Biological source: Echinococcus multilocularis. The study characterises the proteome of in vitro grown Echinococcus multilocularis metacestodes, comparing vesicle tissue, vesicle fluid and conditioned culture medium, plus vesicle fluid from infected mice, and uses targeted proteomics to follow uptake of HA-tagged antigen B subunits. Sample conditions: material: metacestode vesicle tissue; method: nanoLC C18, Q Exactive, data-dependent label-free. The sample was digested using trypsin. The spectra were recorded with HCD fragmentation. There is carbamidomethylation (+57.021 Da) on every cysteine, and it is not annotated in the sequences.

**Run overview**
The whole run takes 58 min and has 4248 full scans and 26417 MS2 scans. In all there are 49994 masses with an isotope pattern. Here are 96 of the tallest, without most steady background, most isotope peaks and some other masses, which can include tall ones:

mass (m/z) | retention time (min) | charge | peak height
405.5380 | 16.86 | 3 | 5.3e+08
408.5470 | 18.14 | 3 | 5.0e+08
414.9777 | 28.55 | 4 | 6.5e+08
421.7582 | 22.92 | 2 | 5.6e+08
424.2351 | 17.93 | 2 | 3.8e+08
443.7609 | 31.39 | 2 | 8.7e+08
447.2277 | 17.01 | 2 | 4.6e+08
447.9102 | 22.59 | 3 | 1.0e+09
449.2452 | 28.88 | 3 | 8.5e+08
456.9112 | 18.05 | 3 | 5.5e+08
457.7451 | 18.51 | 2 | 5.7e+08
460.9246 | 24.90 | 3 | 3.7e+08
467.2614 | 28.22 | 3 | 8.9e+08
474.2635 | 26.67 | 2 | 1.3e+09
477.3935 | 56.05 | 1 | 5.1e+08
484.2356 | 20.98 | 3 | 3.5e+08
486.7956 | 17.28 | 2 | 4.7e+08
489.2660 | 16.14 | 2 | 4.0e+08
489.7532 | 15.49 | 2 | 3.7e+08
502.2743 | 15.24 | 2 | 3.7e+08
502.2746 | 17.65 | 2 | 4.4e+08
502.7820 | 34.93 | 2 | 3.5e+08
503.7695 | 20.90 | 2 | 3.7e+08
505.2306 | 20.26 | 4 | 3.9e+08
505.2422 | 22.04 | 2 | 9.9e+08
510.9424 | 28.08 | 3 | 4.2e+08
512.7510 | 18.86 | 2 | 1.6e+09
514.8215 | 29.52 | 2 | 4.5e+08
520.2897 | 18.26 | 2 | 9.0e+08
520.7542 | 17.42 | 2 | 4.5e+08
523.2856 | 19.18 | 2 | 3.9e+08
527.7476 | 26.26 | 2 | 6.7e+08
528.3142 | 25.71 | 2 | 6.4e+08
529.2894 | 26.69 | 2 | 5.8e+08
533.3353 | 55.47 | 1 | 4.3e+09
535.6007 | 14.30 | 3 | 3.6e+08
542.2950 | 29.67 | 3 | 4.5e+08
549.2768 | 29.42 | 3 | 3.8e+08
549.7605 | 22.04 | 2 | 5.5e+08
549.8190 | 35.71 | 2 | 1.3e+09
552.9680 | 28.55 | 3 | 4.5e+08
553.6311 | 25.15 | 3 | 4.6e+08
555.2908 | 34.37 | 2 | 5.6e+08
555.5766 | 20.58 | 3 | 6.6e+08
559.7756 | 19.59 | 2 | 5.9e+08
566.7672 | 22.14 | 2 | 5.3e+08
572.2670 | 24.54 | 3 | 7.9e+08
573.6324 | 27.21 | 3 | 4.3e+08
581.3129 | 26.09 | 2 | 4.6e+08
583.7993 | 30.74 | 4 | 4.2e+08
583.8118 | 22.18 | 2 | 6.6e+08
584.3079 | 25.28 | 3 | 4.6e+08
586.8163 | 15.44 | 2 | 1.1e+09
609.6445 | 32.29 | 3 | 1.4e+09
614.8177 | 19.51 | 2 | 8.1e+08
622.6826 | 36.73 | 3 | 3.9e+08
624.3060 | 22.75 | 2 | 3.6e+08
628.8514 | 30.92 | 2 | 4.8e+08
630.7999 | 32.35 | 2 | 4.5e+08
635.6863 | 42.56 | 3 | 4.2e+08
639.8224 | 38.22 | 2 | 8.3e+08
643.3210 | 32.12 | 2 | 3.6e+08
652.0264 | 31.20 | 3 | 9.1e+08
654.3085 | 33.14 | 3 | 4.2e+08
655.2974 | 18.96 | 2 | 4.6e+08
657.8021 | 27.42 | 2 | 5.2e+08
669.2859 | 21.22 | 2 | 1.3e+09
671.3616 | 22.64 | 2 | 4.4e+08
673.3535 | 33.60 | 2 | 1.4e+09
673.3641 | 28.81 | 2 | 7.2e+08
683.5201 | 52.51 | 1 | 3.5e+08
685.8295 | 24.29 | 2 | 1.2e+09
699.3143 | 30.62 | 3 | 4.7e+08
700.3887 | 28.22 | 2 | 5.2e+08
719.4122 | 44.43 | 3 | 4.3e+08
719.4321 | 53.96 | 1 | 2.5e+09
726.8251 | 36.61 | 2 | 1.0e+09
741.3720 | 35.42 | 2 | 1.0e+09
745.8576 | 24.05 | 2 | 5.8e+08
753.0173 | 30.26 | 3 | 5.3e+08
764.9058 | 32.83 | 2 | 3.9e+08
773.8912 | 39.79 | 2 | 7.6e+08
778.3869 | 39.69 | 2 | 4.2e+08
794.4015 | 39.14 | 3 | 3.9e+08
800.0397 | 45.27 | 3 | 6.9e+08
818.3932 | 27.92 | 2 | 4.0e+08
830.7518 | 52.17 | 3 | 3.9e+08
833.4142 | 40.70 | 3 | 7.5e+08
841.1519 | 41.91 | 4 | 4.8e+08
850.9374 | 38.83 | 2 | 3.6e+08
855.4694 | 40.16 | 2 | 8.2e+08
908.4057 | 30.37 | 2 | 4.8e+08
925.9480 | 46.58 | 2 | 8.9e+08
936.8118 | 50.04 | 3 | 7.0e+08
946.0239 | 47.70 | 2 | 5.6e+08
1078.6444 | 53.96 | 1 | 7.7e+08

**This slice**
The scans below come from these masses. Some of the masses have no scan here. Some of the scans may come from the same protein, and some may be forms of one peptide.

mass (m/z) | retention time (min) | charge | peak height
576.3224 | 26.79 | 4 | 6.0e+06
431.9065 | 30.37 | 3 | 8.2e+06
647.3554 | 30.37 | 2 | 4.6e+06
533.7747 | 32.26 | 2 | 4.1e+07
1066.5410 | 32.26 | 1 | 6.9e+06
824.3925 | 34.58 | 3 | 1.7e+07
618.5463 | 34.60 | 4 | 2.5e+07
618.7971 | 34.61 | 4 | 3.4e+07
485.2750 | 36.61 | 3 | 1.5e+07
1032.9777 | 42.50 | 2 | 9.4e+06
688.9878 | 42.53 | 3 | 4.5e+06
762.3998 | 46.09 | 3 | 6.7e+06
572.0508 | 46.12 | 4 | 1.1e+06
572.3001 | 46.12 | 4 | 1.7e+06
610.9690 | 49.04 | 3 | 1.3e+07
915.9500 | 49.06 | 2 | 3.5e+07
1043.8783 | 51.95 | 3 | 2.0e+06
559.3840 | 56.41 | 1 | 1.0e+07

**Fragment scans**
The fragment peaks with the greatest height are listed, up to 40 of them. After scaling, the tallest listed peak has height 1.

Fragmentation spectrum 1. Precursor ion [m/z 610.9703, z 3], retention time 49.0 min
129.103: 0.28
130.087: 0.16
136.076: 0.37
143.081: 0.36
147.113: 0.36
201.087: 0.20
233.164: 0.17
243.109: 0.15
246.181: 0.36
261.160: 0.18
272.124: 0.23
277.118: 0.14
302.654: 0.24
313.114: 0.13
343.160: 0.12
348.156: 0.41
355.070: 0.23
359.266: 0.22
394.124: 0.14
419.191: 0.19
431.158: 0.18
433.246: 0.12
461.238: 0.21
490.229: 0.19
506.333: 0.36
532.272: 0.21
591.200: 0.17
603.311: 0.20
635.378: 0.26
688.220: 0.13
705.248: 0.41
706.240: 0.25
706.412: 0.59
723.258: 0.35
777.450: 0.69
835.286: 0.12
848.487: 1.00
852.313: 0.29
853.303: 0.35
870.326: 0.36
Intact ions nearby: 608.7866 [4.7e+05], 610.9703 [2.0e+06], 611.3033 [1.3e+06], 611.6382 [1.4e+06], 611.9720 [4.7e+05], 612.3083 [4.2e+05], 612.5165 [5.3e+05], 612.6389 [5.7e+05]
Proposed peptides:
  QNSYDDFIAAAEFLVK | high, 99%
Source protein: Prolyl endopeptidase (A0A068YA74)
Ions assigned:
129.103: y1-H2O
130.087: y1-NH3
136.076: Imm-Y
143.081: internal AA
147.113: y1
201.087: internal AE
233.164: internal FI-CO
243.109: b2
246.181: y2
261.160: internal FI
272.124: internal AAE
277.118: internal EF
313.114: b3-NH3
343.160: internal AAAE
348.156: internal AEF
359.266: y3
394.124: internal YDD
419.191: internal AAEF
461.238: internal AEFL
506.333: y4
591.200: b5-NH3
635.378: y5
705.248: b6-H2O
706.412: y6
723.258: b6
777.450: y7
848.487: y8
852.313: b7-H2O
853.303: b7-NH3
870.326: b7

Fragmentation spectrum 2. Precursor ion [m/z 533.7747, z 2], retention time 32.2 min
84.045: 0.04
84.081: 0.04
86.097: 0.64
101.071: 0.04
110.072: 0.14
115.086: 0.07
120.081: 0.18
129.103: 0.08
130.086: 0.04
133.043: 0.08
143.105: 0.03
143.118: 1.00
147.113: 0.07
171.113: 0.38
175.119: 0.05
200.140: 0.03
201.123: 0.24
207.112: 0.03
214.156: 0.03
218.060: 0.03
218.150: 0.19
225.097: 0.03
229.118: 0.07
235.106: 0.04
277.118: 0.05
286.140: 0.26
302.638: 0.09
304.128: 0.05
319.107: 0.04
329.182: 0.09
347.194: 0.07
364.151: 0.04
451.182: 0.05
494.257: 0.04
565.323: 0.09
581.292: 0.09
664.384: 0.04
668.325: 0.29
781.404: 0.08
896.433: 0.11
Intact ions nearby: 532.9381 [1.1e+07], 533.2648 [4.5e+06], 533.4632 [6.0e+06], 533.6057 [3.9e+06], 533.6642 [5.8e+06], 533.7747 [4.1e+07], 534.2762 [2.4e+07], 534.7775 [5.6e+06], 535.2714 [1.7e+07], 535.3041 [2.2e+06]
Proposed peptides:
  GLDLSSFEAK | high, 99%
Source protein: Prolyl endopeptidase (A0A068YA74)
Ions assigned:
84.045: Imm-E-H2O
84.081: Imm-K-NH3
86.097: Imm-L/I
120.081: Imm-F
129.103: y1-H2O
130.086: y1-NH3
143.118: a2
147.113: y1
171.113: b2
200.140: y2-H2O
201.123: y2-NH3
207.112: internal SF-CO
218.150: y2
229.118: internal LD
235.106: internal SF
277.118: internal FE
286.140: b3
329.182: y3-H2O
347.194: y3
364.151: internal SFE
451.182: internal SSFE
494.257: y4
581.292: y5
668.325: y6
781.404: y7
896.433: y8

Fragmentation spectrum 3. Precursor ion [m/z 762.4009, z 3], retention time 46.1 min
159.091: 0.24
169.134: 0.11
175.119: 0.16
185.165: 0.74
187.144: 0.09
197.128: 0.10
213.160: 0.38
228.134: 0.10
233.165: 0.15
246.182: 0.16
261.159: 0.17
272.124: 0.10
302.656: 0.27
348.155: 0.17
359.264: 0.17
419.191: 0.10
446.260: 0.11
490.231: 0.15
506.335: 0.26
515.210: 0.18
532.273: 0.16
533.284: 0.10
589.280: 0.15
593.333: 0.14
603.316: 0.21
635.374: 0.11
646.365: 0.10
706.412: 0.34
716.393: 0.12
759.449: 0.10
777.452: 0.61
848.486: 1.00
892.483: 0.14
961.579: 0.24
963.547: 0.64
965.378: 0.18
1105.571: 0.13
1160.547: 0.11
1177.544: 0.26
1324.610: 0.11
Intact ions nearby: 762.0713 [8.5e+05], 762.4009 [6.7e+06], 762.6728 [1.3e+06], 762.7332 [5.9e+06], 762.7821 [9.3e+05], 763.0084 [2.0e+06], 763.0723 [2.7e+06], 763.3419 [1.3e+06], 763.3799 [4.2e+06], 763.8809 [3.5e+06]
Compared with scan 1, this peptide measures about 454.29 Da heavier. The peaks in common include scan 1's y2, y3, y4, y5, y6, y7 and y8. Moved by the same mass: scan 1's b6 to 1177.544 (b10 here), b7 to 1324.610 (b11 here).
Proposed peptides:
  VLNKQNSYDDFIAAAEFLVK | high, 99%
Source protein: Prolyl endopeptidase (A0A068YA74)
Ions assigned:
185.165: a2
213.160: b2
228.134: internal LN
233.165: internal FI-CO
246.182: y2
261.159: internal FI
272.124: internal AAE
348.155: internal AEF
359.264: y3
419.191: internal AAEF
506.335: y4
589.280: b10^2+
635.374: y5
706.412: y6
759.449: y7-H2O
777.452: y7
848.486: y8
961.579: y9
1177.544: b10
1324.610: b11

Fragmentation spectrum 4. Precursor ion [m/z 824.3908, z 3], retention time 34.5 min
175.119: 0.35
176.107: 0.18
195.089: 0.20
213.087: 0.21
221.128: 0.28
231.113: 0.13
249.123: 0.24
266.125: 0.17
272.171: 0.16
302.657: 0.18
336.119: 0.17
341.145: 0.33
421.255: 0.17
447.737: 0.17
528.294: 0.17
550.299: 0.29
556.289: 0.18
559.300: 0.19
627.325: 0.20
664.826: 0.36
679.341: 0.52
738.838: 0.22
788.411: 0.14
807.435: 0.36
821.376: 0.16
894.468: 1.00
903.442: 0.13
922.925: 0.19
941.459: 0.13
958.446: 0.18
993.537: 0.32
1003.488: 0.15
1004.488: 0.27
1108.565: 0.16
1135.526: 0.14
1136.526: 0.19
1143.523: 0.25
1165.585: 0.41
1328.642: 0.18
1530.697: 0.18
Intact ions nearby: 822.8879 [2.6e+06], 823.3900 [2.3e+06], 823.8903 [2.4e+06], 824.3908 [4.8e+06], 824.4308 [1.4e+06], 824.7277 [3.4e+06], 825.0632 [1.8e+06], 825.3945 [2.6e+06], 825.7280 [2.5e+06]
Proposed peptides:
  FTIGHAWQSDYGDVSKEEVFR | high, 99%
Source protein: Prolyl endopeptidase (A0A068YA74)
Ions assigned:
175.119: y1
195.089: internal GH
221.128: a2
231.113: b2-H2O
249.123: b2
266.125: internal GHA
336.119: internal DYG
421.255: y3
447.737: y7^2+
528.294: a5
550.299: y4
556.289: b5
627.325: b6
664.826: y11^2+
679.341: y5
807.435: y6
821.376: y14-NH3^2+
894.468: y7
922.925: y15^2+
941.459: b8
958.446: y16^2+
993.537: y8
1108.565: y9
1143.523: b10
1165.585: y10
1328.642: y11
1530.697: y13

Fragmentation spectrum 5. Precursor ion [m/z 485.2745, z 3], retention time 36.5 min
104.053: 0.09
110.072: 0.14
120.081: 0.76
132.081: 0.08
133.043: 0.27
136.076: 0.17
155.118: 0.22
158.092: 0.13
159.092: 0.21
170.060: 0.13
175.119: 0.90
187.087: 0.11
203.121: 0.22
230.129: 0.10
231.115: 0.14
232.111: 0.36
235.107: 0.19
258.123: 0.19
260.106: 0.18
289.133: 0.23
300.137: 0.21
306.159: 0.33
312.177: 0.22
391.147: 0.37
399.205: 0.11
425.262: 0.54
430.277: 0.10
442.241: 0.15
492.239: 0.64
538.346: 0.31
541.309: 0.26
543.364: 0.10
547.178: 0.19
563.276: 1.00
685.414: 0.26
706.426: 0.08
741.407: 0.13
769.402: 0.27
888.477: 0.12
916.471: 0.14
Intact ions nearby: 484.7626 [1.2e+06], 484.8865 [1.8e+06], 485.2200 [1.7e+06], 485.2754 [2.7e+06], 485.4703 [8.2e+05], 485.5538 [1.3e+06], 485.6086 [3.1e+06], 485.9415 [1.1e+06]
Proposed peptides:
  DGIRVPMFILHR | high, 99%
Source protein: Prolyl endopeptidase (A0A068YA74)
Ions assigned:
104.053: Imm-M
110.072: Imm-H
120.081: Imm-F
158.092: y1-NH3
175.119: y1
312.177: y2
425.262: y3
442.241: b4
538.346: y4
541.309: b5
685.414: y5
741.407: a7
769.402: b7
888.477: a8
916.471: b8

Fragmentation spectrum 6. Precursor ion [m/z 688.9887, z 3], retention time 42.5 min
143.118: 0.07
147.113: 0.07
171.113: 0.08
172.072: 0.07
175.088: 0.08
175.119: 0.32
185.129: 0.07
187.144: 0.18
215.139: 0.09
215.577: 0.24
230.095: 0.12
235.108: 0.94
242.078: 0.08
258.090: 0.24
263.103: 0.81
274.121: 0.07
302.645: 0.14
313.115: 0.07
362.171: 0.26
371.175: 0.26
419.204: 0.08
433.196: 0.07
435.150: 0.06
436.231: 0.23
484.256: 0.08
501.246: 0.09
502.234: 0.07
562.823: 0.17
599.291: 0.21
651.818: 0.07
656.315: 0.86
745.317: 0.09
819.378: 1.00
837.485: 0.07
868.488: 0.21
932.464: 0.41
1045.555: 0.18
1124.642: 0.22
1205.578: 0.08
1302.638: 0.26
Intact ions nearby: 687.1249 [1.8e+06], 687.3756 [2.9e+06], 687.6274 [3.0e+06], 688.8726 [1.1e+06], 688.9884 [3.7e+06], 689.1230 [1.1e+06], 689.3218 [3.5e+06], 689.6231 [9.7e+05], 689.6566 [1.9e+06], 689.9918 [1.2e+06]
Proposed peptides:
  DFVADGSAPCLLYGYGGFR | high, 99%
Source protein: Prolyl endopeptidase (A0A068YA74)
Ions assigned:
143.118: internal VA-CO
171.113: internal VA
175.119: y1
230.095: internal PC-CO
235.108: a2
258.090: internal PC
263.103: b2
274.121: internal CL
362.171: b3
371.175: internal PCL
419.204: y4-NH3
436.231: y4
484.256: internal PCLL
599.291: y5
651.818: y11^2+
656.315: y6
745.317: b8-H2O
819.378: y7
932.464: y8
1045.555: y9
1205.578: y10
1302.638: y11

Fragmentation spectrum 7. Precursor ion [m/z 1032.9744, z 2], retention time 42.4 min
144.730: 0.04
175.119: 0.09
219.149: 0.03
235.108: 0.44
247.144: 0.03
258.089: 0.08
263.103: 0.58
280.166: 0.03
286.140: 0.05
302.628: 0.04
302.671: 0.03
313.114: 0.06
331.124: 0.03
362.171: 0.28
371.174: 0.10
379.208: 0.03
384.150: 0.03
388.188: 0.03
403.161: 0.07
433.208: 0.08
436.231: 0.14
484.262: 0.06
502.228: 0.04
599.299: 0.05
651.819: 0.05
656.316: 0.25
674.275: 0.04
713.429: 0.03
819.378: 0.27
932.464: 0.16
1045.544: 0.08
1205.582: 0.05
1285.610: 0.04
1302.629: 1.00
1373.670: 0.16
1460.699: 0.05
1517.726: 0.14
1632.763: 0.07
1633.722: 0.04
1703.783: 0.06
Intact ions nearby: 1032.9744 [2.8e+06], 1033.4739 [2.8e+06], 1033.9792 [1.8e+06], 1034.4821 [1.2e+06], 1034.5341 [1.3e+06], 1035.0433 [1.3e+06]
The same neutral mass as scan 6, at another charge and at about the same time. Recurring here: scan 6's y5, y6, y7, y8, y9, y10, y11 and y11^2+.
Proposed peptides:
  DFVADGSAPCLLYGYGGFR | high, 99%
Source protein: Prolyl endopeptidase (A0A068YA74)
Ions assigned:
175.119: y1
219.149: internal FV-CO
235.108: a2
247.144: internal FV
258.089: internal PC
263.103: b2
286.140: internal VAD
331.124: internal ADGS
362.171: b3
371.174: internal PCL
379.208: y3
433.208: b4
436.231: y4
484.262: internal PCLL
599.299: y5
651.819: y11^2+
656.316: y6
674.275: b7-H2O
819.378: y7
932.464: y8
1045.544: y9
1205.582: y10
1285.610: y11-NH3
1302.629: y11
1373.670: y12
1460.699: y13
1517.726: y14
1632.763: y15
1703.783: y16

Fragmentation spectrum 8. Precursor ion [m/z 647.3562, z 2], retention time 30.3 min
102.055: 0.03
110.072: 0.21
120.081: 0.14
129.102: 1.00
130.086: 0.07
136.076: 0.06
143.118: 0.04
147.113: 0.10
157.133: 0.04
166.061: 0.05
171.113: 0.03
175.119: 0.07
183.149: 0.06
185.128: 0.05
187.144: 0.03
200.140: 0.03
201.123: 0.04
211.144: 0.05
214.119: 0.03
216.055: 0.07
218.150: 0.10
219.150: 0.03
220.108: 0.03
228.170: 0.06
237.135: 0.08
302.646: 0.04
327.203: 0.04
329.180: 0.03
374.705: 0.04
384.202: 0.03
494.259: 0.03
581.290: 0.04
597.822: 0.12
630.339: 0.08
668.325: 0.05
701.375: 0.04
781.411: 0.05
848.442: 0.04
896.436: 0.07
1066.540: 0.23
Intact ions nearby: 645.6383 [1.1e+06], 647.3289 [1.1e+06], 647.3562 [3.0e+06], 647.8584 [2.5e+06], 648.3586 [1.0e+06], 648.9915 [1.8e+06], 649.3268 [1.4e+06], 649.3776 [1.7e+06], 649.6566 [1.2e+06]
Compared with scan 2, the neutral mass is about 227.16 Da heavier. Recurring here: scan 2's y1, y2, y4, y5, y6, y7 and y8.
Proposed peptides:
  VKGLDLSSFEAK | high, 99%
Source protein: Prolyl endopeptidase (A0A068YA74)
Ions assigned:
102.055: Imm-E
120.081: Imm-F
129.102: y1-H2O
130.086: y1-NH3
147.113: y1
200.140: y2-H2O
201.123: y2-NH3
211.144: b2-NH3
218.150: y2
228.170: b2
329.180: y3-H2O
494.259: y4
581.290: y5
597.822: y11^2+
668.325: y6
781.411: y7
896.436: y8
1066.540: y10

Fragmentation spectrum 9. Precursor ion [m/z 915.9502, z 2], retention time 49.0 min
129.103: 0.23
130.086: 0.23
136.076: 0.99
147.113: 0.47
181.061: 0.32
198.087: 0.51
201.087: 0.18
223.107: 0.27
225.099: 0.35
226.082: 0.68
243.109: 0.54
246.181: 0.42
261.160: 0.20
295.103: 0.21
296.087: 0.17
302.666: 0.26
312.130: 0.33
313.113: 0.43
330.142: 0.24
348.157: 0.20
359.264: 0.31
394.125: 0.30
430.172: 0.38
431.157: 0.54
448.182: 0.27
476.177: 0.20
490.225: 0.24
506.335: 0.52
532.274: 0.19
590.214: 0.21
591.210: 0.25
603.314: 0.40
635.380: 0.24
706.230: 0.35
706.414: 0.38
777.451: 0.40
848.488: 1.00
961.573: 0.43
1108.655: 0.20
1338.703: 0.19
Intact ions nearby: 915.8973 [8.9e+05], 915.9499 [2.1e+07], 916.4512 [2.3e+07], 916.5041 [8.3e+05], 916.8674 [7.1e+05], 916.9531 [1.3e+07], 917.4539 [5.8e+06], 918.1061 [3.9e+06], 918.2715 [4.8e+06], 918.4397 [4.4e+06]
Same neutral mass as scan 1, at another charge and at about the same time. Recurring here: scan 1's y1, y2, y3, y4, y5, y6, y7 and y8.
Proposed peptides:
  QNSYDDFIAAAEFLVK | high, 99%
Source protein: Prolyl endopeptidase (A0A068YA74)
Ions assigned:
129.103: y1-H2O
130.086: y1-NH3
136.076: Imm-Y
147.113: y1
201.087: internal AE
225.099: b2-H2O
226.082: b2-NH3
243.109: b2
246.181: y2
261.160: internal FI
312.130: b3-H2O
313.113: b3-NH3
330.142: b3
348.157: internal AEF
359.264: y3
394.125: internal YDD
476.177: b4-NH3
506.335: y4
591.210: b5-NH3
635.380: y5
706.230: b6-NH3
706.414: y6
777.451: y7
848.488: y8
961.573: y9
1338.703: y12

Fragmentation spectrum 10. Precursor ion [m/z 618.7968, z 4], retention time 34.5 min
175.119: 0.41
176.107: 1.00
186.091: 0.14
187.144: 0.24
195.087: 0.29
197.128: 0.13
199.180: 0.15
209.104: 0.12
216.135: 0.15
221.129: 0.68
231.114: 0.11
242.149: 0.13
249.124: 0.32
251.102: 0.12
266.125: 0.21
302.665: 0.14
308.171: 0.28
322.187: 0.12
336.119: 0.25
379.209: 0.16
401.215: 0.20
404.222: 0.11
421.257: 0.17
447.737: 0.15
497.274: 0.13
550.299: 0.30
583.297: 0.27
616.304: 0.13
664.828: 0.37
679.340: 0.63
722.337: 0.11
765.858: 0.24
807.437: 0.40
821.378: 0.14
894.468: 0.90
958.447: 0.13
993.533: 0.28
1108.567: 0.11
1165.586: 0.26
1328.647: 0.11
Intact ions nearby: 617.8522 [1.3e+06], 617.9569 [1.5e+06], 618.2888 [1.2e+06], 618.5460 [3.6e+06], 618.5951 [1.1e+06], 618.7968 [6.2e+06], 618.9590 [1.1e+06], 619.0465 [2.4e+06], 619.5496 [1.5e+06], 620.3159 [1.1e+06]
Proposed peptides:
  FTIGHAWQSDYGDVSKEEVFR via the M+1 peak | high, 99%
Source protein: Prolyl endopeptidase (A0A068YA74)
Ions assigned:
175.119: y1
195.087: internal GH
209.104: internal HA
216.135: internal SK
221.129: a2
231.114: b2-H2O
249.124: b2
266.125: internal GHA
308.171: internal IGH
322.187: y2
336.119: internal DYG
379.209: internal IGHA
401.215: b4-H2O
404.222: y6^2+
421.257: y3
447.737: y7^2+
497.274: y8^2+
550.299: y4
583.297: y10^2+
664.828: y11^2+
679.340: y5
722.337: y12^2+
765.858: y13^2+
807.437: y6
821.378: y14-NH3^2+
894.468: y7
958.447: y16^2+
993.533: y8
1108.567: y9
1165.586: y10
1328.647: y11

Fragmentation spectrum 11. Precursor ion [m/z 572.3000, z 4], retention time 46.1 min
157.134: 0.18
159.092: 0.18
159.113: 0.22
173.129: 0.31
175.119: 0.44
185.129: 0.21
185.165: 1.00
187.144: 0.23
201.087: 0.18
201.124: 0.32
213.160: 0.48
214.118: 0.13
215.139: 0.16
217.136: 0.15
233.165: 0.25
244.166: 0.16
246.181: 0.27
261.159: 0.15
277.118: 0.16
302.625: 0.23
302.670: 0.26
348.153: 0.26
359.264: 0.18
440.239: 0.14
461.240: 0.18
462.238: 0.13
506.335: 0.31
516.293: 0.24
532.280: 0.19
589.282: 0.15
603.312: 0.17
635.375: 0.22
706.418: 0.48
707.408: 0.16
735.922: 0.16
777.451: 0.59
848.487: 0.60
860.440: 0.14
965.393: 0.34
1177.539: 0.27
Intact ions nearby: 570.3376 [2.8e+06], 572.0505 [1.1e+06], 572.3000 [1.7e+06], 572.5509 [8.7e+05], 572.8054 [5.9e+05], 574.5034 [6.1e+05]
Proposed peptides:
  VLNKQNSYDDFIAAAEFLVK via the M+1 peak | fairly high, 90%
Source protein: Prolyl endopeptidase (A0A068YA74)
Ions assigned:
157.134: internal IA-CO
185.129: internal IA
185.165: a2
201.087: internal AE
213.160: b2
214.118: internal AAA
233.165: internal FI-CO
246.181: y2
261.159: internal FI
277.118: internal EF
348.153: internal AEF
359.264: y3
461.240: internal AEFL
506.335: y4
589.282: b10^2+
635.375: y5
706.418: y6
777.451: y7
848.487: y8
1177.539: b10

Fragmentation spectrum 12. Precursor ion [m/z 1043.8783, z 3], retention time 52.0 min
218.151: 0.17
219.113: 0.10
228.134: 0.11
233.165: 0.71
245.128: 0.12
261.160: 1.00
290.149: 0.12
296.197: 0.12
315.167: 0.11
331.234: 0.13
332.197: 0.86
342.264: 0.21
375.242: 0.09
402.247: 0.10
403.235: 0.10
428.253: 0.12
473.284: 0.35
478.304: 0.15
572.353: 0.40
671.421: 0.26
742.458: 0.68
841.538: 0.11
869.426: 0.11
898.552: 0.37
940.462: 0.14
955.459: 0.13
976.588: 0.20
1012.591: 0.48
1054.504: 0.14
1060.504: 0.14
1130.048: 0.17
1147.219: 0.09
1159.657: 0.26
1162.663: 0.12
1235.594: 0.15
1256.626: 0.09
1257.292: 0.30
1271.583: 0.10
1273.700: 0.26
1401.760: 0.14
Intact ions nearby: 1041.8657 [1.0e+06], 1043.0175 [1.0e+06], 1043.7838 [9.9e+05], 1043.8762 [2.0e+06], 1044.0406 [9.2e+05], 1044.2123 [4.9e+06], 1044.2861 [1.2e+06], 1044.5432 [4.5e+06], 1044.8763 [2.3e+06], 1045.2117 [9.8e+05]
Proposed peptides:
  ISLNPFYSLTNSMFLQNFNGVAVVANIR | fairly high, 90%
Source protein: Prolyl endopeptidase (A0A068YA74)
Ions assigned:
228.134: internal GVA
296.197: b3-H2O
315.167: internal SLN
402.247: y3
428.253: b4
473.284: y4
572.353: y5
671.421: y6
742.458: y7
841.538: y8
898.552: y9
1012.591: y10
1159.657: y11
1273.700: y12
1401.760: y13

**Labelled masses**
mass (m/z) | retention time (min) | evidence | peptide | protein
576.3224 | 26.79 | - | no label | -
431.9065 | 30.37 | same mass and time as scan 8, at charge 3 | VKGLDLSSFEAK | Prolyl endopeptidase (A0A068YA74)
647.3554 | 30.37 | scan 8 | VKGLDLSSFEAK | Prolyl endopeptidase (A0A068YA74)
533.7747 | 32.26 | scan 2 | GLDLSSFEAK | Prolyl endopeptidase (A0A068YA74)
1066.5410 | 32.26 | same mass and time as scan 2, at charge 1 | GLDLSSFEAK | Prolyl endopeptidase (A0A068YA74)
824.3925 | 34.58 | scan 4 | FTIGHAWQSDYGDVSKEEVFR | Prolyl endopeptidase (A0A068YA74)
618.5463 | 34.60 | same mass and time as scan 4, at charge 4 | FTIGHAWQSDYGDVSKEEVFR | Prolyl endopeptidase (A0A068YA74)
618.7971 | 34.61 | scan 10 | FTIGHAWQSDYGDVSKEEVFR via the M+1 peak | Prolyl endopeptidase (A0A068YA74)
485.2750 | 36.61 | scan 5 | DGIRVPMFILHR | Prolyl endopeptidase (A0A068YA74)
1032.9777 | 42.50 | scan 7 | DFVADGSAPCLLYGYGGFR | Prolyl endopeptidase (A0A068YA74)
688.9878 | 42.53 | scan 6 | DFVADGSAPCLLYGYGGFR | Prolyl endopeptidase (A0A068YA74)
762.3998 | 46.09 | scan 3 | VLNKQNSYDDFIAAAEFLVK | Prolyl endopeptidase (A0A068YA74)
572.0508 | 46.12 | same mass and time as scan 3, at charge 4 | VLNKQNSYDDFIAAAEFLVK | Prolyl endopeptidase (A0A068YA74)
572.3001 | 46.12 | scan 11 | VLNKQNSYDDFIAAAEFLVK via the M+1 peak | Prolyl endopeptidase (A0A068YA74)
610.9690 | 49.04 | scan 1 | QNSYDDFIAAAEFLVK | Prolyl endopeptidase (A0A068YA74)
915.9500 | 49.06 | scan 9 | QNSYDDFIAAAEFLVK | Prolyl endopeptidase (A0A068YA74)
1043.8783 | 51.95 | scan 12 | ISLNPFYSLTNSMFLQNFNGVAVVANIR | Prolyl endopeptidase (A0A068YA74)
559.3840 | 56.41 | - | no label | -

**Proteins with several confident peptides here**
- Scans 1, 2, 3, 4, 5, 6, 7, 8, 9, 10, 11 and 12: 8 peptides of Prolyl endopeptidase (A0A068YA74). These scans cover residues 426-437, 445-456, 458-504, 519-538 and 588-608 of its 710 residues.